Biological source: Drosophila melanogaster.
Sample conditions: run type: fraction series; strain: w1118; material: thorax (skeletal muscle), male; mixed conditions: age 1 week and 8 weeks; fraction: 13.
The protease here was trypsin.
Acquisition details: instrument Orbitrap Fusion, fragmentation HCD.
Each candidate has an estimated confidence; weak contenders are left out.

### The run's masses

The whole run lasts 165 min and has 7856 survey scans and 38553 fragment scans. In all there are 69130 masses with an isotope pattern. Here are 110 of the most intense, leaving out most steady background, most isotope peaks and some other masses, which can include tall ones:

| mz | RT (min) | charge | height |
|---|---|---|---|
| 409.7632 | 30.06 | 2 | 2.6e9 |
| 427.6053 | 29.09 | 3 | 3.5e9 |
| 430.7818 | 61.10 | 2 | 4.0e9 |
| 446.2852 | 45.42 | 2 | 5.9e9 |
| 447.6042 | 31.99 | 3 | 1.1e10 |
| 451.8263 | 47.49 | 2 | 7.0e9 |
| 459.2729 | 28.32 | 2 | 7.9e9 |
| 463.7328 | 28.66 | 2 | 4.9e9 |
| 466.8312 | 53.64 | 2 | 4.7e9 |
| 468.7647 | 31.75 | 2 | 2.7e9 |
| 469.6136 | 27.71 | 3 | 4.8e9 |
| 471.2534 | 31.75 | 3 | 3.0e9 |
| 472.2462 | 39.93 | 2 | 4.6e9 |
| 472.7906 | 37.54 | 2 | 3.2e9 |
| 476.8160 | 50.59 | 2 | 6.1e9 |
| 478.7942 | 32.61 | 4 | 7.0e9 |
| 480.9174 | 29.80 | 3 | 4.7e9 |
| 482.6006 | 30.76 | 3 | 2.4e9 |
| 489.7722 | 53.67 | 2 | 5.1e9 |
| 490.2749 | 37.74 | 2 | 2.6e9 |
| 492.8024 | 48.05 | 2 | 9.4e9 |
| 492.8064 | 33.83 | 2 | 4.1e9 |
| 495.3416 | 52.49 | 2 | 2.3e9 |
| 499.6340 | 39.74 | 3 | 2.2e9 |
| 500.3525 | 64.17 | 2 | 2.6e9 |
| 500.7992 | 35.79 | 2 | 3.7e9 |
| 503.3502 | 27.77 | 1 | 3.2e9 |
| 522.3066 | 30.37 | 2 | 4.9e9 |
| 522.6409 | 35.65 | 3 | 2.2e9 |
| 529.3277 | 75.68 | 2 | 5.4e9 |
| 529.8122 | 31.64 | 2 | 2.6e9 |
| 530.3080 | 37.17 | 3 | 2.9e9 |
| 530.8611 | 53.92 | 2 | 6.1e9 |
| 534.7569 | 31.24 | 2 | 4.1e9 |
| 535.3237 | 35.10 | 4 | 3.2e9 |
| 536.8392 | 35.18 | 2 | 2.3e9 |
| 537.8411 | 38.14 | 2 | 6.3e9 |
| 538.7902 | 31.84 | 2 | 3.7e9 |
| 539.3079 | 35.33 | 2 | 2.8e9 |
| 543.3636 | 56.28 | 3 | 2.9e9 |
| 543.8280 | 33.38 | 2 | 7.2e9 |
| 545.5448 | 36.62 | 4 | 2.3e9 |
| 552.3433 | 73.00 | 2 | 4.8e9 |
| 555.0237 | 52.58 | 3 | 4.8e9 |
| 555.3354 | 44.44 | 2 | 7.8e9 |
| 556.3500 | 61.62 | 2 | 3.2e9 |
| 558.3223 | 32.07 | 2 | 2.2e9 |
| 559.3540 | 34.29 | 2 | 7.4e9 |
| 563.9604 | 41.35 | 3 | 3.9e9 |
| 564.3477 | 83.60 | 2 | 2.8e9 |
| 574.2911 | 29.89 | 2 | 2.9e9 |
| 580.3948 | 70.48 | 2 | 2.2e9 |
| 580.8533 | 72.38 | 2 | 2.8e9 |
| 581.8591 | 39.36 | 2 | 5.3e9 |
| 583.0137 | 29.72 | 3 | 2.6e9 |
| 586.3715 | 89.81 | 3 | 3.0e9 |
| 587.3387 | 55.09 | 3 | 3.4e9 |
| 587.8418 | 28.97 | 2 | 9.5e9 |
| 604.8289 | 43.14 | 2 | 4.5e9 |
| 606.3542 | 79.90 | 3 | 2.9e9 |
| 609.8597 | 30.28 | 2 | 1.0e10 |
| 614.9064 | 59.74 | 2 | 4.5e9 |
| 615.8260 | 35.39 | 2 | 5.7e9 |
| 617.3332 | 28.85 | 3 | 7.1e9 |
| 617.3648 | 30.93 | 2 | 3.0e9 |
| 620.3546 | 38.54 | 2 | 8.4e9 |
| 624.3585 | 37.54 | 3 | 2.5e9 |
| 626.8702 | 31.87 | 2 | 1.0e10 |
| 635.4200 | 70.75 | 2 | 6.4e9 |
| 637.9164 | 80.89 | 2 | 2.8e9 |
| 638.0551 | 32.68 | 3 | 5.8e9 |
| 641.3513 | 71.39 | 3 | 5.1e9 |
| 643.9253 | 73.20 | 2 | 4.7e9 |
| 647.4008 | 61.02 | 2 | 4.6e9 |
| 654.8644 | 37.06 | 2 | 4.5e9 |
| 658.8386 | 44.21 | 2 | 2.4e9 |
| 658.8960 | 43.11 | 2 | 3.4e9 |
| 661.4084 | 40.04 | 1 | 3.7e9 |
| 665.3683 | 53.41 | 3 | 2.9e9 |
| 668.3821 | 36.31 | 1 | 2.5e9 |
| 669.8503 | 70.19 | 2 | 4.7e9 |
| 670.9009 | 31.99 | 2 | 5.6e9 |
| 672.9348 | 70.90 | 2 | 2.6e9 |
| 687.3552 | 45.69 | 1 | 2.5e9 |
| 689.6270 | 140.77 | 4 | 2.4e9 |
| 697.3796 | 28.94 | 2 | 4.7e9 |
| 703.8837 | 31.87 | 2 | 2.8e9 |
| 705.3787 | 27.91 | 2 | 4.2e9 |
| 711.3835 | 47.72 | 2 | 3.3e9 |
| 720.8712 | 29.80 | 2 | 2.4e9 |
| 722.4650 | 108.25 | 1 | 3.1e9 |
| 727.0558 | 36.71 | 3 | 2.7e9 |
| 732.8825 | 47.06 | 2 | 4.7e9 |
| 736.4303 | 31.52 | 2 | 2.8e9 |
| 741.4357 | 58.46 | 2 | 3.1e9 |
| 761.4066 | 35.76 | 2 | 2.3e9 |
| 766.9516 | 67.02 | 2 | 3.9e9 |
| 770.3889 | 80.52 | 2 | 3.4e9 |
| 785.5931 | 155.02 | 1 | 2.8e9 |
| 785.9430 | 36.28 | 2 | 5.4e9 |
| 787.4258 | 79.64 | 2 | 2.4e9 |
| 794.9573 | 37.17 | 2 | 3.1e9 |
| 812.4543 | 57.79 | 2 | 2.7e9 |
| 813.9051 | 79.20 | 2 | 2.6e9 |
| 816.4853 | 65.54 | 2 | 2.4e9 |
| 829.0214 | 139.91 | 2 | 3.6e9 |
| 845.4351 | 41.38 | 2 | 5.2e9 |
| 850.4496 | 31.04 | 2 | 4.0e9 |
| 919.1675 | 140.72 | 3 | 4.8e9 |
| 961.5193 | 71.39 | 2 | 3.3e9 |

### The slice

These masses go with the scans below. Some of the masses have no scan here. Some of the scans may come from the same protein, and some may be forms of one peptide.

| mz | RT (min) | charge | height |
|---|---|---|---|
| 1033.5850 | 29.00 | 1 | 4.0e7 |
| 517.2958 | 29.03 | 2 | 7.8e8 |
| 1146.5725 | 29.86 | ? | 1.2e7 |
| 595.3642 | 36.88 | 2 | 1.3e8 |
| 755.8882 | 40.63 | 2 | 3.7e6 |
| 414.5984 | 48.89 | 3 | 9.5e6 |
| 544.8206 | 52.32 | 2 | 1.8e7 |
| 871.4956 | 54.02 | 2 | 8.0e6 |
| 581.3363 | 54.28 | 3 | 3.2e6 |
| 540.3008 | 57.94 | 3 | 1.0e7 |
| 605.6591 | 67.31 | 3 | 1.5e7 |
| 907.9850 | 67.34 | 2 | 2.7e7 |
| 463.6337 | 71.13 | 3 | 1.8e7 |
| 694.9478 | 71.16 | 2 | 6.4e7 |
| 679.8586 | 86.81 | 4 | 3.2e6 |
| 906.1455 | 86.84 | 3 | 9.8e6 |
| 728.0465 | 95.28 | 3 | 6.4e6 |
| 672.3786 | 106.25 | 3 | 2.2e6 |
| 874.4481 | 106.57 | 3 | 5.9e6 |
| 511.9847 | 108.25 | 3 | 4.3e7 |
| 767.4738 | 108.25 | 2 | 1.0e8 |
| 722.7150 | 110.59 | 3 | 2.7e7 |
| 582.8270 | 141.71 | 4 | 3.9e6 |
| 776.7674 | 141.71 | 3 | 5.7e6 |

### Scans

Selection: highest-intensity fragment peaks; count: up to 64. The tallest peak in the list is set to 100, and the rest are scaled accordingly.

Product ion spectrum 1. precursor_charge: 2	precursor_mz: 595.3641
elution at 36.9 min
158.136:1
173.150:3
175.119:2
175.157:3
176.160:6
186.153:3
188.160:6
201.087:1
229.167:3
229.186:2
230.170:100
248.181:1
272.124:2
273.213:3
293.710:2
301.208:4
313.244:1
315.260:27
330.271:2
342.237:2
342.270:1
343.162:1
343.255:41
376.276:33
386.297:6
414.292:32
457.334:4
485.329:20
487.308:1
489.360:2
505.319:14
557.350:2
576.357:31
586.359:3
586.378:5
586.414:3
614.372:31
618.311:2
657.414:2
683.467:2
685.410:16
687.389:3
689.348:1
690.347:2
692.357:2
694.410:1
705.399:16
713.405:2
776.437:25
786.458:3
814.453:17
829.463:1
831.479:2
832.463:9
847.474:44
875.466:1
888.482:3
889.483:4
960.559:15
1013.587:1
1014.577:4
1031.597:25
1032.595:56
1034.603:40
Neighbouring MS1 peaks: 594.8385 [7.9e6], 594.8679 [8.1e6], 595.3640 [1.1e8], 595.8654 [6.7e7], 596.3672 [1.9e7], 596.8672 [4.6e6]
ID: [+229.1629]-LAAEAEK[+229.1629]
Conf.: 0.99
Lower-ranked matches: -
From: Cysteine--tRNA ligase, cytoplasmic (CysRS, Q7KN90)
Fragment assignments: 230.17 (whole tag) | 847.47 (y6) | 343.26 (b1) | 376.28 (y1) | 414.29 (b2) | 614.37 (b4) | 576.36 (y3) | 315.26 (a1) | 776.44 (y5) | 485.33 (b3) | 814.45 (b6) | 705.40 (y4) | 685.41 (b5) | 505.32 (y2) | 386.30 (a2) | 586.38 (a4) | 457.33 (a3) | 786.46 (a6) | 687.39 (y4-H2O) | 586.36 (precursor-H2O(2+)) | 657.41 (a5) | 272.12 (internal AAE) | 487.31 (y2-H2O) | 829.46 (y6-H2O) | 343.16 (internal AAEA) | 201.09 (internal AE)

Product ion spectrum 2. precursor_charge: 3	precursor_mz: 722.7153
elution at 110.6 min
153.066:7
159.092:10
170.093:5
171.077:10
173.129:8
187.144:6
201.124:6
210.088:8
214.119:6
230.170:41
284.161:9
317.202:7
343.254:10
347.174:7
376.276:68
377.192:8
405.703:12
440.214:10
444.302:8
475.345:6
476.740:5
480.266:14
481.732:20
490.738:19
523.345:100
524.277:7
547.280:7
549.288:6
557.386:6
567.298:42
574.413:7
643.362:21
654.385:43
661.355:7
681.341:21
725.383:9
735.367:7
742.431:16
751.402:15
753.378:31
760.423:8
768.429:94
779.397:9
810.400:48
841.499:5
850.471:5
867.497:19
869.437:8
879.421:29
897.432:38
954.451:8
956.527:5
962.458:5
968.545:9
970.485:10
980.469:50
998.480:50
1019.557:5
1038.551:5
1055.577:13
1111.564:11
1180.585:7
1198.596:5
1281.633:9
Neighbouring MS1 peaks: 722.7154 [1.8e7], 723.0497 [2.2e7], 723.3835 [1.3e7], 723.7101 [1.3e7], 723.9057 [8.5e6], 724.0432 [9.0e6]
ID: [+229.1629]-SYSWGSTLSTVNMFK[+229.1629]
Conf.: 0.99
Lower-ranked matches: -
From: GH17980p (Dmel\CG3397, Q9VGF1)
Fragment assignments: 523.35 (y2) | 768.43 (y4) | 376.28 (y1) | 998.48 (b7) | 980.47 (b7-H2O) | 810.40 (b5) | 654.39 (y3) | 567.30 (b3) | 230.17 (whole tag) | 897.43 (b6) | 753.38 (b4) | 879.42 (b6-H2O) | 867.50 (y5) | 751.40 (y4-NH3) | 480.27 (b2) | 1055.58 (y7) | 1111.56 (b8) | 159.09 (immonium W) | 970.49 (a7) | 1281.63 (b10-H2O) | 968.55 (y6) | 725.38 (a4) | 173.13 (internal LS-CO) | 869.44 (a6) | 1180.59 (b9-H2O) | 735.37 (b4-H2O) | 317.20 (b1) | 549.29 (b3-H2O) | 214.12 (internal VN) | 201.12 (internal LS) | 850.47 (y5-NH3) | 1038.55 (y7-NH3) | 1198.60 (b9)

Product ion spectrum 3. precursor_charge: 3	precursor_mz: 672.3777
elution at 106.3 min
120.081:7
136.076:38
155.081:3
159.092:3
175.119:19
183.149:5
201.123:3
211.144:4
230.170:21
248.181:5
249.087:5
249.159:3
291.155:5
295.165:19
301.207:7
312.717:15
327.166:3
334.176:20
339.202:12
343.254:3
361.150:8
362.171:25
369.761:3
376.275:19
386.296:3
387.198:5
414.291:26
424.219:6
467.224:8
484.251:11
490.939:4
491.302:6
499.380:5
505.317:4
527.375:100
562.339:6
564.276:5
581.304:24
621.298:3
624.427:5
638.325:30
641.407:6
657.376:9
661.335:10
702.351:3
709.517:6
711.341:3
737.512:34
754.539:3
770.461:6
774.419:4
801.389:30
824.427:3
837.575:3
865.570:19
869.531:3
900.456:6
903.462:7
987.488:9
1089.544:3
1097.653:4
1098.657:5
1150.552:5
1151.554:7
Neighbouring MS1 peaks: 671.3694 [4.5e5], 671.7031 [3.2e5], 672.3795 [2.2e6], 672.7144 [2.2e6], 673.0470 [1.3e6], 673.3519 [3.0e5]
ID: [+229.1629]-ALLPLQYSVYGPPPDR
Conf.: 0.99
Lower-ranked matches: -
From: Uncharacterized protein CG1677 (CG1677, Q0E5N4)
Fragment assignments: 527.38 (b3) | 136.08 (immonium Y) | 737.51 (b5) | 801.39 (y7) | 638.33 (y6) | 414.29 (b2) | 581.30 (y5) | 230.17 (whole tag) | 175.12 (y1) | 865.57 (b6) | 339.20 (internal PLQ) | 484.25 (y4) | 987.49 (y9) | 467.22 (y4-NH3) | 301.21 (b1) | 1151.55 (y10 iso1) | 709.52 (a5) | 900.46 (y8) | 1150.55 (y10) | 564.28 (y5-NH3) | 387.20 (y3) | 291.16 (y5(2+)) | 1098.66 (b8-H2O iso1) | 183.15 (internal LP-CO) | 499.38 (a3) | 624.43 (b4) | 1097.65 (b8-H2O) | 211.14 (internal LP) | 155.08 (internal GP) | 621.30 (y6-NH3) | 386.30 (a2) | 837.58 (a6)

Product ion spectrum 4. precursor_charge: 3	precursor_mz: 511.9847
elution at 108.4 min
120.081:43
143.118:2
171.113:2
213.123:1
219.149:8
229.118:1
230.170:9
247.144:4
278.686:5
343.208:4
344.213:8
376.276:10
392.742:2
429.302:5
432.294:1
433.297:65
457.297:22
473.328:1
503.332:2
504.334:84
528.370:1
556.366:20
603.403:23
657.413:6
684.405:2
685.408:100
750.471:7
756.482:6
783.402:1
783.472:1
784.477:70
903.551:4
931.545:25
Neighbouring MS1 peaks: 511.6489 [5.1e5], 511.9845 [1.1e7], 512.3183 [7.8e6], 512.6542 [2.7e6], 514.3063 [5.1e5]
ID: [+229.1629]-NIVEVFVAGK[+229.1629]
Conf.: 0.99
Lower-ranked matches: -
From: Guanine deaminase (DhpD, Q9VMY9)
Fragment assignments: 685.41 (b4) | 504.33 (y3) | 784.48 (b5) | 433.30 (y2) | 120.08 (immonium F) | 931.55 (b6) | 603.40 (y4) | 457.30 (b2) | 556.37 (b3) | 376.28 (y1) | 230.17 (whole tag) | 219.15 (internal VF-CO) | 344.21 (b1) | 750.47 (y5) | 756.48 (a5) | 657.41 (a4) | 429.30 (a2) | 903.55 (a6) | 247.14 (internal VF) | 143.12 (internal VA-CO) | 171.11 (internal VA) | 528.37 (a3) | 229.12 (internal VE)

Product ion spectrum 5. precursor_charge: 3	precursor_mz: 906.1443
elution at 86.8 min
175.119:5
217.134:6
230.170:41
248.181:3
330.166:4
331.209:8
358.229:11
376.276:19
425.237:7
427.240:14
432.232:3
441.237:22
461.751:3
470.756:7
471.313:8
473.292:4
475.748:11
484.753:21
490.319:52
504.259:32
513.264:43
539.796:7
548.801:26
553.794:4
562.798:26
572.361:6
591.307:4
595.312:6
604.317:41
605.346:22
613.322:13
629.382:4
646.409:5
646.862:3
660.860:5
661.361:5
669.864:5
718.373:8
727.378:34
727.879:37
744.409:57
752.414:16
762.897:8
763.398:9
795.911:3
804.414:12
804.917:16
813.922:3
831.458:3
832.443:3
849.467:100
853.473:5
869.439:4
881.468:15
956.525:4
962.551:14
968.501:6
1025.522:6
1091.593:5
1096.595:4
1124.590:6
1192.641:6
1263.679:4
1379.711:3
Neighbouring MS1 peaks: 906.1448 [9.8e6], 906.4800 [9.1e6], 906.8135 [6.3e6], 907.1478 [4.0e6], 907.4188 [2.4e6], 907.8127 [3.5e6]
ID: [+229.1629]-QLTGDHSGVTLDATELPFDNK[+229.1629]
Conf.: 0.99
Lower-ranked matches: -
From: Uncharacterized protein, isoform B (CG15028, Q9VXX6)
Fragment assignments: 849.47 (y5) | 744.41 (b5) | 490.32 (y2) | 513.26 (b8(2+)) | 604.32 (b10-H2O(2+)) | 230.17 (whole tag) | 727.88 (b12(2+) iso1) | 727.38 (b12(2+)) | 504.26 (b8-H2O(2+)) | 562.80 (b9(2+)) | 441.24 (b6(2+)) | 605.35 (y3) | 484.75 (b7(2+)) | 376.28 (y1) | 752.41 (y4) | 804.92 (b14-H2O(2+) iso1) | 881.47 (b6) | 962.55 (y6) | 613.32 (b10(2+)) | 804.41 (b14-H2O(2+)) | 475.75 (b7-H2O(2+)) | 358.23 (b1) | 763.40 (b13(2+) iso1) | 471.31 (b2) | 762.90 (b13(2+)) | 718.37 (b12-H2O(2+)) | 425.24 (y5(2+)) | 1025.52 (b8) | 1124.59 (b9) | 572.36 (b3) | 1192.64 (y8) | 968.50 (b7) | 661.36 (b11-H2O(2+) iso1) | 669.86 (b11(2+)) | 1091.59 (y7) | 660.86 (b11-H2O(2+)) | 853.47 (a6) | 473.29 (y2-NH3) | 330.17 (internal TLD) | 629.38 (b4) | 553.79 (b9-H2O(2+)) | 1263.68 (y9) | 1096.60 (a9) | 432.23 (b6-H2O(2+)) | 831.46 (y5-H2O) | 832.44 (y5-NH3)

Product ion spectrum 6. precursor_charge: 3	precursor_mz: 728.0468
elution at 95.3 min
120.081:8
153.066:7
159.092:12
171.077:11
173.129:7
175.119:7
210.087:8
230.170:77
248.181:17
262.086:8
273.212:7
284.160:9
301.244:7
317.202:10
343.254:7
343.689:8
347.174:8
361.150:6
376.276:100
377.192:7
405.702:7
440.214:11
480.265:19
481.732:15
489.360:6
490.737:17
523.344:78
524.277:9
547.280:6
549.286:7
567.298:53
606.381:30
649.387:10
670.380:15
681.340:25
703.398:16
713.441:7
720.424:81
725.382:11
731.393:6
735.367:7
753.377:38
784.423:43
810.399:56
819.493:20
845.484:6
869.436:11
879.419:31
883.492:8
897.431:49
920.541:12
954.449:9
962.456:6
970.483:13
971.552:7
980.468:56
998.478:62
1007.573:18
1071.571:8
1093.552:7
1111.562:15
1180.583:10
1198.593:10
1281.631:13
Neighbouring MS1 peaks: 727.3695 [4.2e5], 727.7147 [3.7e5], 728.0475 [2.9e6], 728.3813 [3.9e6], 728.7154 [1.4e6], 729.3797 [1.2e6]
Against scan 2, the neutral mass is about 15.99 Da heavier. The peaks in common include scan 2's b4, b5, b6, b7, b8, b9, y1 and y2. Moved by the same mass: that scan's y3 to 670.38, y4 to 784.42, y5 to 883.49, y7 to 1071.57.
ID: [+229.1629]-SYSWGSTLSTVNM[+15.9949]FK[+229.1629]
Conf.: 0.99
Lower-ranked matches: -
From: GH17980p (Dmel\CG3397, Q9VGF1)
Fragment assignments: 376.28 (y1) | 720.42 (y4-CH4SO) | 523.34 (y2) | 230.17 (whole tag) | 998.48 (b7) | 980.47 (b7-H2O) | 810.40 (b5) | 567.30 (b3) | 897.43 (b6) | 784.42 (y4) | 753.38 (b4) | 879.42 (b6-H2O) | 606.38 (y3-CH4SO) | 819.49 (y5-CH4SO) | 480.27 (b2) | 1007.57 (y7-CH4SO) | 670.38 (y3) | 1111.56 (b8) | 970.48 (a7) | 1281.63 (b10-H2O) | 159.09 (immonium W) | 920.54 (y6-CH4SO) | 869.44 (a6) | 725.38 (a4) | 317.20 (b1) | 1180.58 (b9-H2O) | 1198.59 (b9) | 120.08 (immonium F) | 883.49 (y5) | 262.09 (internal NM[+15.9949]) | 1071.57 (y7) | 735.37 (b4-H2O) | 549.29 (b3-H2O) | 1093.55 (b8-H2O)

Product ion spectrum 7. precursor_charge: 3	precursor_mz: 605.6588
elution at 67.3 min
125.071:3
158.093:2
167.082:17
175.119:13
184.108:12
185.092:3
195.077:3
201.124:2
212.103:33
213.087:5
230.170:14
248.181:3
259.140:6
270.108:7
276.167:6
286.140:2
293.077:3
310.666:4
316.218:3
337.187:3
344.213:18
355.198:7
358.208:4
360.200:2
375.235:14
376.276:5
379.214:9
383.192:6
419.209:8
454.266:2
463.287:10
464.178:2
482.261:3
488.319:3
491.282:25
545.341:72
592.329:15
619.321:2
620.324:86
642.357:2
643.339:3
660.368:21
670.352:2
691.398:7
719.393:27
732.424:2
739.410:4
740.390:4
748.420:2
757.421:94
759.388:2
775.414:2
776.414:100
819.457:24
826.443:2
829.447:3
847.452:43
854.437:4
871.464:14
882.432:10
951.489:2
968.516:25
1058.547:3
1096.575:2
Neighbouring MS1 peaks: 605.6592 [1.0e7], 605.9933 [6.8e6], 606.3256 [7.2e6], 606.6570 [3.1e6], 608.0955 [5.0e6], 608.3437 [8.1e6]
ID: [+229.1629]-NFEVGAPNPDGIVTR
Conf.: 0.99
Lower-ranked matches: -
From: MIP06012p (CG10135, Q9VG26)
Fragment assignments: 776.41 (b5) | 757.42 (y7) | 620.32 (b3) | 545.34 (y5) | 847.45 (b6) | 212.10 (internal PN) | 719.39 (b4) | 968.52 (y9) | 491.28 (b2) | 819.46 (a6) | 660.37 (y6) | 344.21 (b1) | 592.33 (a3) | 871.46 (y8) | 375.24 (y3) | 230.17 (whole tag) | 175.12 (y1) | 184.11 (internal PN-CO) | 463.29 (a2) | 379.21 (y7(2+)) | 691.40 (a4) | 270.11 (internal PDG) | 383.19 (internal PDGI) | 276.17 (y2) | 259.14 (y2-NH3) | 213.09 (internal PD) | 739.41 (y7-H2O) | 358.21 (y3-NH3) | 740.39 (y7-NH3) | 854.44 (y8-NH3) | 488.32 (y4) | 829.45 (b6-H2O) | 185.09 (internal PD-CO) | 316.22 (a1) | 482.26 (internal PDGIV) | 643.34 (y6-NH3) | 1058.55 (b8) | 748.42 (a5) | 158.09 (y1-NH3) | 951.49 (y9-NH3) | 201.12 (internal VT) | 1096.58 (y11) | 759.39 (b5-NH3) | 286.14 (internal EVG) | 642.36 (y6-H2O)

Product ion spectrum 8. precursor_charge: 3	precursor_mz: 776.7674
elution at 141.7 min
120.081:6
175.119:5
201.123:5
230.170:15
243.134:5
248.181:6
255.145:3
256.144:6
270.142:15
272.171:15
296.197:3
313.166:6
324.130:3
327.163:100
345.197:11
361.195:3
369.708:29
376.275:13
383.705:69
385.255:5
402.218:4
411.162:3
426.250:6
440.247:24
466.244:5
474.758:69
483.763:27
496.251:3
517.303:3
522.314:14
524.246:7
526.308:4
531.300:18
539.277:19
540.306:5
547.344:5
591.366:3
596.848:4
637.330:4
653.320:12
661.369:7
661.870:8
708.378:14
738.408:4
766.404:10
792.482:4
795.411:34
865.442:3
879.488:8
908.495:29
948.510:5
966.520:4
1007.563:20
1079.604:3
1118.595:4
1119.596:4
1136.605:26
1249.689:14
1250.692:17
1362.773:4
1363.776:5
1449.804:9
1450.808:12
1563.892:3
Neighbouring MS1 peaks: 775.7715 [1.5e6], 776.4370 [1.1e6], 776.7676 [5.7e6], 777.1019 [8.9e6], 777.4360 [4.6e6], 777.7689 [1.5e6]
ID: [+229.1629]-DGHNLLSLLEVLSGEHLPR
Conf.: 0.99
Lower-ranked matches: -
From: Short stop/Kakapo long isoform (shot, Q7KJN8)
Fragment assignments: 327.16 (b4(2+)) | 474.76 (b7-H2O(2+)) | 383.71 (b5(2+)) | 795.41 (y7) | 908.50 (y8) | 483.76 (b7(2+)) | 1136.61 (y10) | 440.25 (b6(2+)) | 1007.56 (y9) | 539.28 (b3) | 531.30 (b8-H2O(2+)) | 1250.69 (y11 iso1) | 272.17 (y2) | 230.17 (whole tag) | 270.14 (b3(2+)) | 522.31 (y4) | 708.38 (y6) | 1249.69 (y11) | 653.32 (b4) | 1450.81 (y13 iso1) | 345.20 (b1) | 766.40 (b5) | 1449.80 (y13) | 661.87 (b10(2+) iso1) | 879.49 (b6) | 661.37 (b10(2+)) | 540.31 (b8(2+)) | 201.12 (internal LS) | 948.51 (b7-H2O) | 175.12 (y1) | 385.26 (y3) | 1363.78 (y12 iso1) | 243.13 (internal LE) | 966.52 (b7) | 402.22 (b2) | 1119.60 (y10-H2O iso1) | 1118.60 (y10-H2O) | 596.85 (b9(2+)) | 1362.77 (y12) | 738.41 (a5) | 255.15 (y2-NH3) | 411.16 (internal SGEH) | 1079.60 (b8) | 324.13 (internal GEH)

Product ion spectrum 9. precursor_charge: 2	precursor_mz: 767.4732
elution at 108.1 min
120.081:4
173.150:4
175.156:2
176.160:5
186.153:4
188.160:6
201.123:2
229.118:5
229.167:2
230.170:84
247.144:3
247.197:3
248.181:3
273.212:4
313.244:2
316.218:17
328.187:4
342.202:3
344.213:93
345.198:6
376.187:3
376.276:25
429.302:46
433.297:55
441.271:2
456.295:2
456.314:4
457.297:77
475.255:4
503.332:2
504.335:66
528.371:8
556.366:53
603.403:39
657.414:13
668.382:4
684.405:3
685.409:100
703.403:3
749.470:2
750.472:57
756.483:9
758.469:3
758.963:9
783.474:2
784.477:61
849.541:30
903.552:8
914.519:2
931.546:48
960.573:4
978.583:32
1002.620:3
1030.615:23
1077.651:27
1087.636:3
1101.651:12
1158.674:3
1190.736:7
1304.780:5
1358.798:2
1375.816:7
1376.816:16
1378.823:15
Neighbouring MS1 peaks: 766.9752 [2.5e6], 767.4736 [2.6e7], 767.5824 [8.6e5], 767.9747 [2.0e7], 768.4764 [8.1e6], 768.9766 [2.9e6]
The same neutral mass as scan 4, at another charge and at about the same time. Recurring here: scan 4's b4, b5, b6, y1, y2, y3, y4 and y5.
ID: [+229.1629]-NIVEVFVAGK[+229.1629]
Conf.: 0.99
Lower-ranked matches: -
From: Guanine deaminase (DhpD, Q9VMY9)
Fragment assignments: 685.41 (b4) | 344.21 (b1) | 230.17 (whole tag) | 457.30 (b2) | 504.34 (y3) | 784.48 (b5) | 750.47 (y5) | 433.30 (y2) | 556.37 (b3) | 931.55 (b6) | 429.30 (a2) | 603.40 (y4) | 978.58 (y7) | 849.54 (y6) | 1077.65 (y8) | 376.28 (y1) | 1030.62 (b7) | 316.22 (a1) | 657.41 (a4) | 1101.65 (b8) | 758.96 (precursor-NH3(2+)) | 756.48 (a5) | 528.37 (a3) | 903.55 (a6) | 1190.74 (y9) | 229.12 (internal VE) | 328.19 (internal VEV) | 960.57 (y7-H2O) | 120.08 (immonium F) | 475.26 (internal VEVF) | 668.38 (b4-NH3) | 758.47 (precursor-H2O(2+)) | 376.19 (internal EVF) | 247.14 (internal VF) | 1002.62 (a7) | 342.20 (internal IVE) | 1158.67 (b9) | 914.52 (b6-NH3) | 441.27 (internal IVEV) | 201.12 (internal VE-CO)

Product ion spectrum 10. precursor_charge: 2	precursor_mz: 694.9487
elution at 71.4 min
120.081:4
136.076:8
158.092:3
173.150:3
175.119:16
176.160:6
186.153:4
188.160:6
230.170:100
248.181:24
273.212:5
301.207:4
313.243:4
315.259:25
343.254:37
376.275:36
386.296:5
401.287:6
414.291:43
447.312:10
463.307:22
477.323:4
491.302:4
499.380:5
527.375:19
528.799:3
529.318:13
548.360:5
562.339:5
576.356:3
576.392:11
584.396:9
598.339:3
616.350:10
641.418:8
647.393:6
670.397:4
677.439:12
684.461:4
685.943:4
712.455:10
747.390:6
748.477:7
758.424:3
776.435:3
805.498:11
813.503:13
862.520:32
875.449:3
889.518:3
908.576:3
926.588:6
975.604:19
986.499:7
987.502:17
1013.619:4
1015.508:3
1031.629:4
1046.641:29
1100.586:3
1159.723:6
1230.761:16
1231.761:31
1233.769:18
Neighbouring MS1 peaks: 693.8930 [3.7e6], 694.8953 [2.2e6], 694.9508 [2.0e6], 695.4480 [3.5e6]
ID: [+229.1629]-IALGGATLSK[+229.1629]
Conf.: 0.99
Lower-ranked matches: -
From: GH17980p (Dmel\CG3397, Q9VGF1)
Fragment assignments: 230.17 (whole tag) | 414.29 (b2) | 343.25 (b1) | 376.28 (y1) | 862.52 (y7) | 1046.64 (y9) | 315.26 (a1) | 463.31 (y2) | 527.38 (b3) | 975.60 (y8) | 813.50 (b7) | 677.44 (y4) | 576.39 (y3) | 805.50 (y6) | 712.46 (b6) | 584.40 (b4) | 641.42 (b5) | 748.48 (y5) | 926.59 (b8) | 386.30 (a2) | 499.38 (a3) | 1013.62 (b9) | 684.46 (a6) | 685.94 (precursor-H2O(2+)) | 908.58 (b8-H2O)

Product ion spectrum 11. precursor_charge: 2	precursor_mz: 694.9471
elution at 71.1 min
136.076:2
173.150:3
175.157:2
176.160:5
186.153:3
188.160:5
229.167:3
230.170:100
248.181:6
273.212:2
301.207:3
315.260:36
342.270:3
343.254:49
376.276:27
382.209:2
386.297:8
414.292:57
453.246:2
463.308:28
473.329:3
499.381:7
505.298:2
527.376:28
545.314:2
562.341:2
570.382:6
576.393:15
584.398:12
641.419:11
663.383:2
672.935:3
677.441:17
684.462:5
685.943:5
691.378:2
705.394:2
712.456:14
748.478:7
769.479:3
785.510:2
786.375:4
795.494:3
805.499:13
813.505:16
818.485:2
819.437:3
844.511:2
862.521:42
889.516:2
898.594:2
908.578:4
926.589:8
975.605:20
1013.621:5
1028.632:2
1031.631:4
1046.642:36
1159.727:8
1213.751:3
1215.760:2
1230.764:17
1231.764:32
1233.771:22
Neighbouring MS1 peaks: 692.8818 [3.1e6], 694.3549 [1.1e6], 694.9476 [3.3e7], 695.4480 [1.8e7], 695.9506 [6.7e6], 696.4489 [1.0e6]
The same precursor as scan 10 and at about the same time. The peaks in common include scan 10's y2, y3, y4, y5, y6, y7, y8 and y9.
ID: [+229.1629]-IALGGATLSK[+229.1629]
Conf.: 0.99
Lower-ranked matches: -
From: GH17980p (Dmel\CG3397, Q9VGF1)
Fragment assignments: 230.17 (whole tag) | 414.29 (b2) | 343.25 (b1) | 862.52 (y7) | 315.26 (a1) | 1046.64 (y9) | 463.31 (y2) | 527.38 (b3) | 376.28 (y1) | 975.61 (y8) | 677.44 (y4) | 813.51 (b7) | 576.39 (y3) | 712.46 (b6) | 805.50 (y6) | 584.40 (b4) | 641.42 (b5) | 926.59 (b8) | 386.30 (a2) | 748.48 (y5) | 499.38 (a3) | 685.94 (precursor-H2O(2+)) | 1013.62 (b9) | 684.46 (a6) | 908.58 (b8-H2O) | 795.49 (b7-H2O) | 785.51 (a7) | 1028.63 (y9-H2O) | 844.51 (y7-H2O) | 898.59 (a8)

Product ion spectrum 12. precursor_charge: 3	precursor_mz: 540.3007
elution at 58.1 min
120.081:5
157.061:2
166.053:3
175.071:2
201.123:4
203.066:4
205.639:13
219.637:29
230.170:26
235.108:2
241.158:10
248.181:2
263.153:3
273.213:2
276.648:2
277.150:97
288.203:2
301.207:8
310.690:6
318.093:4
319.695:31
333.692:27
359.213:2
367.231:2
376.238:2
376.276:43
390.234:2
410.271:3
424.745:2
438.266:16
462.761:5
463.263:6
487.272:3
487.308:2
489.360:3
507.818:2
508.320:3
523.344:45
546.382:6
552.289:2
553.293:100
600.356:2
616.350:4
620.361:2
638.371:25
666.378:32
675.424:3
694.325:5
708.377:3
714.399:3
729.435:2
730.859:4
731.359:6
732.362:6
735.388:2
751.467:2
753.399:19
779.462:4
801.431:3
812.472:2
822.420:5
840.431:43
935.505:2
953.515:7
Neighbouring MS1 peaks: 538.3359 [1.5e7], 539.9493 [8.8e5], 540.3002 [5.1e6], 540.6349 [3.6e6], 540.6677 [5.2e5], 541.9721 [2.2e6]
ID: [+229.1629]-AHDLLSDDFK[+229.1629]
Conf.: 0.99
Lower-ranked matches: -
From: Integrin alpha-PS3 (scb, O44386)
Fragment assignments: 553.29 (b3) | 277.15 (b3(2+)) | 523.34 (y2) | 376.28 (y1) | 840.43 (y5) | 666.38 (b4) | 219.64 (b2(2+)) | 333.69 (b4(2+)) | 230.17 (whole tag) | 638.37 (y3) | 753.40 (y4) | 438.27 (b2) | 301.21 (b1) | 953.52 (y6) | 822.42 (y5-H2O) | 120.08 (immonium F) | 201.12 (internal LS) | 779.46 (b5) | 203.07 (internal SD) | 318.09 (internal SDD) | 410.27 (a2) | 273.21 (a1) | 751.47 (a5) | 424.75 (b6-H2O(2+)) | 390.23 (b5(2+)) | 735.39 (y4-H2O) | 175.07 (internal SD-CO) | 620.36 (y3-H2O) | 935.51 (y6-H2O)

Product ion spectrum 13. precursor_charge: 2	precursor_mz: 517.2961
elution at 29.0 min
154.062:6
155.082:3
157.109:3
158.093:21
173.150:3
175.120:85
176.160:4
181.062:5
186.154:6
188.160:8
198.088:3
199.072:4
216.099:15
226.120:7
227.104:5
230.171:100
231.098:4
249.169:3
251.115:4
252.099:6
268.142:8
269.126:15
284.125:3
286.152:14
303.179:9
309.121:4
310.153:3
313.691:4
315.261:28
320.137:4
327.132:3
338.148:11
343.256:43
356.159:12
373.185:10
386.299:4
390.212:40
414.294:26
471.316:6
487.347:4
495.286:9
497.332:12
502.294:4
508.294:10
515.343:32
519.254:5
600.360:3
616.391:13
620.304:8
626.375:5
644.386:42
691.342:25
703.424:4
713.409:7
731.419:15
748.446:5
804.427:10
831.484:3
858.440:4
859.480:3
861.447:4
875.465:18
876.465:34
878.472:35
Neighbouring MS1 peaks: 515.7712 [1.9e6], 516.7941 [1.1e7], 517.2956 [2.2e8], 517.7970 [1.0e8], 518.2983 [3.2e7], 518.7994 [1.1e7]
ID: [+229.1629]-LATESQR
Conf.: 0.99
Lower-ranked matches: -
From: Amphiphysin (Amph, Q7KLE5)
Fragment assignments: 230.17 (whole tag) | 175.12 (y1) | 343.26 (b1) | 644.39 (b4) | 390.21 (y3) | 515.34 (b3) | 315.26 (a1) | 414.29 (b2) | 691.34 (y6) | 158.09 (y1-NH3) | 731.42 (b5) | 216.10 (internal SQ) | 286.15 (y2-NH3) | 616.39 (a4) | 497.33 (b3-H2O) | 373.19 (y3-NH3) | 508.29 (precursor-H2O(2+)) | 303.18 (y2) | 620.30 (y5) | 713.41 (b5-H2O) | 626.38 (b4-H2O) | 519.25 (y4) | 703.42 (a5) | 487.35 (a3) | 386.30 (a2) | 231.10 (internal TE) | 859.48 (b6) | 198.09 (internal SQ-H2O) | 831.48 (a6) | 157.11 (y1-H2O)

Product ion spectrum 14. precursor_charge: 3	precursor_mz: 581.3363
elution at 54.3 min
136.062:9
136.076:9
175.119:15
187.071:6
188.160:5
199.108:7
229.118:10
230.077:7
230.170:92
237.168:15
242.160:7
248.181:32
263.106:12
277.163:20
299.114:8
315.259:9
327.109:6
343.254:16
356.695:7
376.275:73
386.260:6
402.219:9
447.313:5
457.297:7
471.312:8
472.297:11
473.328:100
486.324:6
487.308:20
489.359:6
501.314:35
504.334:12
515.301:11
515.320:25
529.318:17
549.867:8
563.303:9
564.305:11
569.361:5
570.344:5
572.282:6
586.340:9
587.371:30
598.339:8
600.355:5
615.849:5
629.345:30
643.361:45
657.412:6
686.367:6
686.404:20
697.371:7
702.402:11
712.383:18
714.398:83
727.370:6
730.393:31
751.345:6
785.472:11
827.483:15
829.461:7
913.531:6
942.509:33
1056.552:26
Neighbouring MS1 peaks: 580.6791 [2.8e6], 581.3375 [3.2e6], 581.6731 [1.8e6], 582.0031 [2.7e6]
ID: [+229.1629]-IENGALDNVNPK[+229.1629]
Conf.: 0.99
Lower-ranked matches: -
From: Platelet-activating factor acetylhydrolase IB subunit beta homolog (Paf-AHalpha, Q9VXP4)
Fragment assignments: 473.33 (y2) | 230.17 (whole tag) | 714.40 (b5) | 376.28 (y1) | 643.36 (b4) | 942.51 (b7) | 587.37 (y3) | 1056.55 (b8) | 686.40 (a5) | 343.25 (b1) | 827.48 (b6) | 237.17 (y2(2+)) | 472.30 (b2) | 229.12 (internal LD) | 315.26 (a1) | 586.34 (b3) | 697.37 (b5-NH3) | 230.08 (internal DN) | 570.34 (y3-NH3) | 569.36 (y3-H2O)

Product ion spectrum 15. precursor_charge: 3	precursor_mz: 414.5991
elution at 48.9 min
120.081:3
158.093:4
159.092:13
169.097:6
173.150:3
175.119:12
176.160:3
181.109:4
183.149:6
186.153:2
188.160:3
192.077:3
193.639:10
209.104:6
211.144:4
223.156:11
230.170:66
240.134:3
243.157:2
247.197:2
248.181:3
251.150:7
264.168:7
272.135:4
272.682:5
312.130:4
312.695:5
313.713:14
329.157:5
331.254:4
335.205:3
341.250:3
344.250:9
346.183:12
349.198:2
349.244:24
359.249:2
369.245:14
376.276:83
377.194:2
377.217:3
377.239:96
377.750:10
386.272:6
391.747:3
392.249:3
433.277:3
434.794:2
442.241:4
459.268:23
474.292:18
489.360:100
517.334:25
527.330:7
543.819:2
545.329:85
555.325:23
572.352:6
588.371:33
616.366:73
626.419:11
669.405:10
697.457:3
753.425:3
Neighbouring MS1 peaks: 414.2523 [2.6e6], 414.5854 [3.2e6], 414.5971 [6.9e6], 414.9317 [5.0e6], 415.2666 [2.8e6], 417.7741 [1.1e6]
ID: [+229.1629]-FPAAHLK[+229.1629]
Conf.: 0.99
Lower-ranked matches: -
From: RE09008p (tartan/capricious-like, Q7JWP9)
Fragment assignments: 489.36 (y2) | 377.24 (b1) | 545.33 (b3) | 376.28 (y1) | 616.37 (b4) | 230.17 (whole tag) | 588.37 (a4) | 517.33 (a3) | 349.24 (a1) | 474.29 (b2) | 313.71 (y3(2+)) | 223.16 (internal HL-CO) | 626.42 (y3) | 251.15 (internal HL) | 209.10 (internal AH) | 169.10 (internal PA) | 181.11 (internal AH-CO) | 697.46 (y4) | 377.22 (b5(2+)) | 240.13 (internal PAA) | 753.43 (b5) | 433.28 (y6(2+)) | 120.08 (immonium F) | 359.25 (y1-NH3) | 377.19 (internal PAAH)

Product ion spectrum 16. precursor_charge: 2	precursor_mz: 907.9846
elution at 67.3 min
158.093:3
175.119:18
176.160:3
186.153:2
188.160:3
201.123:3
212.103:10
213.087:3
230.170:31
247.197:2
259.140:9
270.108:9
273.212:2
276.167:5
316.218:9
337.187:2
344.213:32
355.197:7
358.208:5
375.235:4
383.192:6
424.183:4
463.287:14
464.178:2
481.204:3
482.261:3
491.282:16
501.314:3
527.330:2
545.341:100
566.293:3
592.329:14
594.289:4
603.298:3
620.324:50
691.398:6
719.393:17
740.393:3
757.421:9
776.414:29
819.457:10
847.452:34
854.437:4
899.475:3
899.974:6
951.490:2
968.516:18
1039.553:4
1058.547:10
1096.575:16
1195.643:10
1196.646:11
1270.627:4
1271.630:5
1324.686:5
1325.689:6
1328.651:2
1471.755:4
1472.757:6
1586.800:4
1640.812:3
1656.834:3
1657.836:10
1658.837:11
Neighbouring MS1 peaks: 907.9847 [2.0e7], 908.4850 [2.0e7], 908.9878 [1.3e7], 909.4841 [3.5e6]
Same neutral mass as scan 7, at another charge and at about the same time. Shared peaks include scan 7's b8, y1, y2, y3, y5, y7, y9 and y11.
ID: [+229.1629]-NFEVGAPNPDGIVTR
Conf.: 0.99
Lower-ranked matches: -
From: MIP06012p (CG10135, Q9VG26)
Fragment assignments: 545.34 (y5) | 620.32 (b3) | 847.45 (b6) | 344.21 (b1) | 230.17 (whole tag) | 776.41 (b5) | 175.12 (y1) | 968.52 (y9) | 719.39 (b4) | 491.28 (b2) | 1096.58 (y11) | 592.33 (a3) | 463.29 (a2) | 1196.65 (y12 iso1) | 819.46 (a6) | 1195.64 (y12) | 1058.55 (b8) | 212.10 (internal PN) | 259.14 (y2-NH3) | 316.22 (a1) | 757.42 (y7) | 270.11 (internal PDG) | 1472.76 (y14 iso1) | 691.40 (a4) | 899.97 (precursor-NH3(2+) iso1) | 383.19 (internal PDGI) | 1325.69 (y13 iso1) | 358.21 (y3-NH3) | 276.17 (y2) | 1271.63 (b10 iso1) | 1324.69 (y13) | 424.18 (internal PNPD) | 1039.55 (y10) | 854.44 (y8-NH3) | 375.24 (y3) | 1270.63 (b10) | 1471.76 (y14) | 594.29 (internal PNPDGI) | 740.39 (y7-NH3) | 482.26 (internal PDGIV) | 158.09 (y1-NH3) | 213.09 (internal PD) | 899.48 (precursor-NH3(2+)) | 481.20 (internal PNPDG) | 201.12 (internal VT) | 603.30 (b3-NH3) | 951.49 (y9-NH3) | 527.33 (y5-H2O)

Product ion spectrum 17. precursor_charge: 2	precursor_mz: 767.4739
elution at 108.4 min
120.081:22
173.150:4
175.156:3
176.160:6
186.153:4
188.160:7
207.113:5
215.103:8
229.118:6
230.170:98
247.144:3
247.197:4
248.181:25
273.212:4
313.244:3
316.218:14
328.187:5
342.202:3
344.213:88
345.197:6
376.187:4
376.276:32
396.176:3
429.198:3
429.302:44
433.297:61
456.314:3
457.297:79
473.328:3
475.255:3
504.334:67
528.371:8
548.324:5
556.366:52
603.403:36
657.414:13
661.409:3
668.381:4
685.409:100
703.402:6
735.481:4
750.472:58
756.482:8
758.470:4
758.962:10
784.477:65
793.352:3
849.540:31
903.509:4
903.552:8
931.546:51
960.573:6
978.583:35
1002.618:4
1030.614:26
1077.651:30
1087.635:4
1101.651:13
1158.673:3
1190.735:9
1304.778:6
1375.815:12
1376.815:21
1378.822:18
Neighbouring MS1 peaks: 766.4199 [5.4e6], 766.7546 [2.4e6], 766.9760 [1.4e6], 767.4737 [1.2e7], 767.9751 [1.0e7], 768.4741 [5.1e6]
Same neutral mass as scan 4, at another charge and at about the same time. Shared peaks include scan 4's b4, b5, b6, y1, y2, y3, y4 and y5.
ID: [+229.1629]-NIVEVFVAGK[+229.1629]
Conf.: 0.99
Lower-ranked matches: -
From: Guanine deaminase (DhpD, Q9VMY9)
Fragment assignments: 685.41 (b4) | 230.17 (whole tag) | 344.21 (b1) | 457.30 (b2) | 504.33 (y3) | 784.48 (b5) | 433.30 (y2) | 750.47 (y5) | 556.37 (b3) | 931.55 (b6) | 429.30 (a2) | 603.40 (y4) | 978.58 (y7) | 376.28 (y1) | 849.54 (y6) | 1077.65 (y8) | 1030.61 (b7) | 120.08 (immonium F) | 316.22 (a1) | 1101.65 (b8) | 657.41 (a4) | 758.96 (precursor-NH3(2+)) | 1190.74 (y9) | 756.48 (a5) | 903.55 (a6) | 528.37 (a3) | 960.57 (y7-H2O) | 229.12 (internal VE) | 328.19 (internal VEV) | 758.47 (precursor-H2O(2+)) | 668.38 (b4-NH3) | 1002.62 (a7) | 376.19 (internal EVF) | 475.26 (internal VEVF) | 1158.67 (b9) | 247.14 (internal VF) | 342.20 (internal IVE)

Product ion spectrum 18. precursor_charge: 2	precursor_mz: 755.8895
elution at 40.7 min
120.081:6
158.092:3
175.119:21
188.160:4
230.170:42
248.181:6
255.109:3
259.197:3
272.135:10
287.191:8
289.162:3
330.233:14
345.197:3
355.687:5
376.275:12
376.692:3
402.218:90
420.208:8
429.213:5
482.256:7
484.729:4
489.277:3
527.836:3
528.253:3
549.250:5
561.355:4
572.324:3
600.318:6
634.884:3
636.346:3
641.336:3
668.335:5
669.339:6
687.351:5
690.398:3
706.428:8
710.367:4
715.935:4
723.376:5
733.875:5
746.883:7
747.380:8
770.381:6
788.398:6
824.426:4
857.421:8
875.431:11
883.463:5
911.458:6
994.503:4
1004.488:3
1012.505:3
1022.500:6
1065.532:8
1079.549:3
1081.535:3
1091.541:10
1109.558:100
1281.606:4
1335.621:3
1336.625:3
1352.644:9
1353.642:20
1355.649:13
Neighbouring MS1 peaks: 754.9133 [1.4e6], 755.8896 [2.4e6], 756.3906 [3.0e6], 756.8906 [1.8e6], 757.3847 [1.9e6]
ID: [+229.1629]-GDPTSTSFSINR
Conf.: 0.99
Lower-ranked matches: -
From: Integrin alpha-PS3 (scb, O44386)
Fragment assignments: 1109.56 (y10) | 402.22 (b2) | 230.17 (whole tag) | 175.12 (y1) | 875.43 (b7) | 272.14 (y2-NH3) | 857.42 (b7-H2O) | 287.19 (b1) | 747.38 (precursor-NH3(2+)) | 746.88 (precursor-H2O(2+)) | 788.40 (b6) | 911.46 (y8) | 770.38 (b6-H2O) | 600.32 (b4) | 120.08 (immonium F) | 669.34 (b5-H2O) | 1022.50 (b8) | 687.35 (b5) | 723.38 (y6) | 994.50 (y9-H2O) | 824.43 (y7) | 1012.51 (y9) | 636.35 (y5) | 158.09 (y1-NH3) | 259.20 (a1) | 489.28 (y4) | 289.16 (y2) | 572.32 (a4) | 1004.49 (b8-H2O)

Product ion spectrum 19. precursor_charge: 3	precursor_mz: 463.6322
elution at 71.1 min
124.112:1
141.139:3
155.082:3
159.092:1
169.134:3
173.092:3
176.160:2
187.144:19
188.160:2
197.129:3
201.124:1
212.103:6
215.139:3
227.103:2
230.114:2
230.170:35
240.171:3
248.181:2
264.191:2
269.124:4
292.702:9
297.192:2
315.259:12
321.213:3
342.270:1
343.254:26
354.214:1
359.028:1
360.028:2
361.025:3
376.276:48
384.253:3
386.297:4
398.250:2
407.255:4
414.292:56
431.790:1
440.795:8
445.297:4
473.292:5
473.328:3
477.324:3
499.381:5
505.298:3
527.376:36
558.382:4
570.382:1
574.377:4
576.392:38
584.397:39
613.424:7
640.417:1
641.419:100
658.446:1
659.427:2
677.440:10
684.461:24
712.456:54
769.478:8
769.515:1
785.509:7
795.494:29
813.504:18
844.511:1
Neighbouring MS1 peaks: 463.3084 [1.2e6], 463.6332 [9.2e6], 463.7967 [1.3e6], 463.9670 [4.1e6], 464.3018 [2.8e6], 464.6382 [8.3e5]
The same neutral mass as scan 11, in a different charge state and at about the same time. Shared peaks include that scan's b3, b4, b5, b6, b7, y1, y3 and y4.
ID: [+229.1629]-IALGGATLSK[+229.1629]
Conf.: 0.99
Lower-ranked matches: -
From: GH17980p (Dmel\CG3397, Q9VGF1)
Fragment assignments: 641.42 (b5) | 414.29 (b2) | 712.46 (b6) | 376.28 (y1) | 584.40 (b4) | 576.39 (y3) | 527.38 (b3) | 230.17 (whole tag) | 795.49 (b7-H2O) | 343.25 (b1) | 684.46 (a6) | 187.14 (internal TL-CO) | 813.50 (b7) | 315.26 (a1) | 677.44 (y4) | 613.42 (a5) | 785.51 (a7) | 212.10 (internal GAT-H2O) | 499.38 (a3) | 445.30 (y2-H2O) | 386.30 (a2) | 558.38 (y3-H2O) | 155.08 (internal AT-H2O) | 173.09 (internal AT) | 197.13 (internal TL-H2O) | 215.14 (internal TL) | 230.11 (internal GAT) | 659.43 (y4-H2O) | 844.51 (y7-H2O) | 201.12 (internal LS)

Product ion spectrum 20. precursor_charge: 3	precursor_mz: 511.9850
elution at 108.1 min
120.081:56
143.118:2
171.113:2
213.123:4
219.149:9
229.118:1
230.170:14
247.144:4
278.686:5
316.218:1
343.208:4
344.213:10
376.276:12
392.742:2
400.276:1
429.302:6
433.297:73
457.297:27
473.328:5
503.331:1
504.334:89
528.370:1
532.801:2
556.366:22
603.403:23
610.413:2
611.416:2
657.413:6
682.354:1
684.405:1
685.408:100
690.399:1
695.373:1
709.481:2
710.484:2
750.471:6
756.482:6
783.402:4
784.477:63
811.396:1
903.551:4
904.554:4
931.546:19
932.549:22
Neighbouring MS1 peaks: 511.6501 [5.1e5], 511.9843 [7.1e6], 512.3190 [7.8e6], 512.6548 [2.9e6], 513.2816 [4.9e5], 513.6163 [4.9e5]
The same neutral mass as scan 17, in a different charge state and at about the same time. The peaks in common include that scan's b4, b5, b6, y1, y2, y3, y4 and y5.
ID: [+229.1629]-NIVEVFVAGK[+229.1629]
Conf.: 0.99
Lower-ranked matches: -
From: Guanine deaminase (DhpD, Q9VMY9)
Fragment assignments: 685.41 (b4) | 504.33 (y3) | 433.30 (y2) | 784.48 (b5) | 120.08 (immonium F) | 457.30 (b2) | 603.40 (y4) | 556.37 (b3) | 932.55 (b6 iso1) | 931.55 (b6) | 230.17 (whole tag) | 376.28 (y1) | 344.21 (b1) | 219.15 (internal VF-CO) | 429.30 (a2) | 657.41 (a4) | 756.48 (a5) | 750.47 (y5) | 247.14 (internal VF) | 904.55 (a6 iso1) | 903.55 (a6) | 143.12 (internal VA-CO) | 171.11 (internal VA) | 528.37 (a3) | 229.12 (internal VE) | 316.22 (a1)

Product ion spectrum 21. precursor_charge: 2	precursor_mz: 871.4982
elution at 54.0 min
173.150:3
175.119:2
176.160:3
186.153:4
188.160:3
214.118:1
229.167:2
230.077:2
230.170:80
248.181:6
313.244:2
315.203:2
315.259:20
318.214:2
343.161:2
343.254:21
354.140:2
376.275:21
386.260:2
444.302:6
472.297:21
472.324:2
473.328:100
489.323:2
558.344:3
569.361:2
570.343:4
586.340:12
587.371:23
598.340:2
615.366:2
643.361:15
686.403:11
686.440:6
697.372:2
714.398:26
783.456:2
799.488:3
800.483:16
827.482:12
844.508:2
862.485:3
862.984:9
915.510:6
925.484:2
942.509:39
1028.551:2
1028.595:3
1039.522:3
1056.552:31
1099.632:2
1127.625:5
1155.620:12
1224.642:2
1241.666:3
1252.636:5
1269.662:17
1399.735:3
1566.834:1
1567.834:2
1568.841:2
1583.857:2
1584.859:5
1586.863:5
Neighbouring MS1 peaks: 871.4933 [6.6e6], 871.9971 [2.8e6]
The same neutral mass as scan 14, in a different charge state and at about the same time. Recurring here: scan 14's b4, b5, b6, b7, b8, y1, y2 and y3.
ID: [+229.1629]-IENGALDNVNPK[+229.1629]
Conf.: 0.99
Lower-ranked matches: -
From: Platelet-activating factor acetylhydrolase IB subunit beta homolog (Paf-AHalpha, Q9VXP4)
Fragment assignments: 473.33 (y2) | 230.17 (whole tag) | 942.51 (b7) | 1056.55 (b8) | 714.40 (b5) | 587.37 (y3) | 376.28 (y1) | 472.30 (b2) | 343.25 (b1) | 315.26 (a1) | 1269.66 (b10) | 800.48 (y5) | 643.36 (b4) | 586.34 (b3) | 1155.62 (b9) | 827.48 (b6) | 686.40 (a5) | 862.98 (precursor-NH3(2+)) | 915.51 (y6) | 444.30 (a2) | 686.44 (y4) | 1127.63 (a9) | 1252.64 (b10-NH3) | 570.34 (y3-NH3) | 558.34 (a3) | 799.49 (a6) | 862.49 (precursor-H2O(2+)) | 1399.74 (y11) | 1241.67 (a10) | 1028.60 (y7) | 1039.52 (b8-NH3) | 615.37 (a4) | 925.48 (b7-NH3) | 569.36 (y3-H2O) | 783.46 (y5-NH3) | 1028.55 (a8) | 343.16 (internal LDN) | 1099.63 (y8) | 230.08 (internal DN) | 697.37 (b5-NH3) | 214.12 (internal NV)

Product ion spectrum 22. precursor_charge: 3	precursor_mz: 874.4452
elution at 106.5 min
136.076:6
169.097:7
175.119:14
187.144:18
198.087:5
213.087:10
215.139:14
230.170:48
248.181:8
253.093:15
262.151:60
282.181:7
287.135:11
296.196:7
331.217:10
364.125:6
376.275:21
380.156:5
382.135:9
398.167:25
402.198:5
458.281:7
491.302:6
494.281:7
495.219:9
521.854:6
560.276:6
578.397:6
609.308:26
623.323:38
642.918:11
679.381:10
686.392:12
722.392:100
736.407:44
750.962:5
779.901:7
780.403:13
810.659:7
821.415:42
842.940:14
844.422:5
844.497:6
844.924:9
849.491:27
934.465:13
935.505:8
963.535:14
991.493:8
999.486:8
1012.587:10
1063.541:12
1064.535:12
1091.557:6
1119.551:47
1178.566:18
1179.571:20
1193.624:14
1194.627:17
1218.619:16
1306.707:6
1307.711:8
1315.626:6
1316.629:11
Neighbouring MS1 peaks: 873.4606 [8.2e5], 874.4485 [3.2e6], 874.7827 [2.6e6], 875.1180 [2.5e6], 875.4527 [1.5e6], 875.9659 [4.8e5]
ID: [+229.1629]-TYEILNTELHDELPALYDSR
Conf.: 0.99
Lower-ranked matches: -
From: Amphiphysin (Amph, Q7KLE5)
Fragment assignments: 722.39 (b10(2+)) | 262.15 (y2) | 230.17 (whole tag) | 736.41 (b4) | 821.42 (y7) | 623.32 (b3) | 849.49 (b5) | 1179.57 (y10 iso1) | 1178.57 (y10) | 1194.63 (b8 iso1) | 253.09 (internal HD) | 963.54 (b6) | 1193.62 (b8) | 175.12 (y1) | 934.47 (y16-H2O(2+)) | 780.40 (b11(2+) iso1) | 1064.54 (y18(2+)) | 1063.54 (y9) | 331.22 (b1) | 382.14 (internal HDE) | 495.22 (internal ELHD) | 844.92 (b12(2+) iso1) | 991.49 (y17-NH3(2+)) | 1307.71 (b9 iso1) | 779.90 (b11(2+)) | 282.18 (internal LPA) | 169.10 (internal PA) | 494.28 (b2) | 1315.63 (y11) | 136.08 (immonium Y) | 1306.71 (b9) | 364.13 (internal HDE-H2O) | 844.42 (b12(2+))

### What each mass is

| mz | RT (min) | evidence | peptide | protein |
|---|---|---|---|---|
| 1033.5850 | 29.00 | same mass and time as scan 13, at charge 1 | [+229.1629]-LATESQR | Amph |
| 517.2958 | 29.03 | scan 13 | [+229.1629]-LATESQR | Amph |
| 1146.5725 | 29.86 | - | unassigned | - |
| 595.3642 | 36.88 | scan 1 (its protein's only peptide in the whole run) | [+229.1629]-LAAEAEK[+229.1629] | CysRS (rests on one peptide) |
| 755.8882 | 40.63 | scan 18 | [+229.1629]-GDPTSTSFSINR | scb |
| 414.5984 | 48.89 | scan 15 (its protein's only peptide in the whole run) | [+229.1629]-FPAAHLK[+229.1629] | tartan/capricious-like (rests on one peptide) |
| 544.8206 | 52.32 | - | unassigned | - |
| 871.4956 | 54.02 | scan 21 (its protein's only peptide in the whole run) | [+229.1629]-IENGALDNVNPK[+229.1629] | Paf-AHalpha (rests on one peptide) |
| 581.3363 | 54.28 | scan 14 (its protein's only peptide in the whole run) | [+229.1629]-IENGALDNVNPK[+229.1629] | Paf-AHalpha (rests on one peptide) |
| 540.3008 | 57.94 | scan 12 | [+229.1629]-AHDLLSDDFK[+229.1629] | scb |
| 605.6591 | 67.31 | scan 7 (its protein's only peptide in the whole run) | [+229.1629]-NFEVGAPNPDGIVTR | MIP06012p (Q9VG26) (rests on one peptide) |
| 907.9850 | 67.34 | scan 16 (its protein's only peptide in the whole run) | [+229.1629]-NFEVGAPNPDGIVTR | MIP06012p (Q9VG26) (rests on one peptide) |
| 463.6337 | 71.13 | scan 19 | [+229.1629]-IALGGATLSK[+229.1629] | GH17980p (Q9VGF1) |
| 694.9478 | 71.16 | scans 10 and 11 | [+229.1629]-IALGGATLSK[+229.1629] | GH17980p (Q9VGF1) |
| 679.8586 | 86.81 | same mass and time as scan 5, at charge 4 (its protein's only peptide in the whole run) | [+229.1629]-QLTGDHSGVTLDATELPFDNK[+229.1629] | Uncharacterized protein, isoform B (Q9VXX6) (rests on one peptide) |
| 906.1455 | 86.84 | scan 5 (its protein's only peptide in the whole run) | [+229.1629]-QLTGDHSGVTLDATELPFDNK[+229.1629] | Uncharacterized protein, isoform B (Q9VXX6) (rests on one peptide) |
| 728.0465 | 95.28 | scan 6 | [+229.1629]-SYSWGSTLSTVNM[+15.9949]FK[+229.1629] | GH17980p (Q9VGF1) |
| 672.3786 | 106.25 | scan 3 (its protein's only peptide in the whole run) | [+229.1629]-ALLPLQYSVYGPPPDR | Uncharacterized protein CG1677 (Q0E5N4) (rests on one peptide) |
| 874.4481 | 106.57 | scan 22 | [+229.1629]-TYEILNTELHDELPALYDSR | Amph |
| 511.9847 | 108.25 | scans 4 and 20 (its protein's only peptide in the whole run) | [+229.1629]-NIVEVFVAGK[+229.1629] | DhpD (rests on one peptide) |
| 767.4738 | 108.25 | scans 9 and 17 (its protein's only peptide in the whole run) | [+229.1629]-NIVEVFVAGK[+229.1629] | DhpD (rests on one peptide) |
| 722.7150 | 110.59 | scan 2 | [+229.1629]-SYSWGSTLSTVNMFK[+229.1629] | GH17980p (Q9VGF1) |
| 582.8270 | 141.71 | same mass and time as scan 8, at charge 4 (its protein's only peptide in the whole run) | [+229.1629]-DGHNLLSLLEVLSGEHLPR | shot (rests on one peptide) |
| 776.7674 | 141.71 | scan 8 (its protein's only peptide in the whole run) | [+229.1629]-DGHNLLSLLEVLSGEHLPR | shot (rests on one peptide) |

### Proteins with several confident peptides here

- Scans 2, 6, 10, 11 and 19: 2 peptides of GH17980p (Dmel\CG3397, Q9VGF1). These scans cover residues 37-46 and 328-342 of its 342 residues.
- Scans 12 and 18: 2 peptides of Integrin alpha-PS3 (scb, O44386). These scans cover residues 949-958 and 1030-1041 of its 1115 residues.
- Scans 13 and 22: 2 peptides of Amphiphysin (Amph, Q7KLE5). These scans cover residues 181-200 and 236-242 of its 602 residues.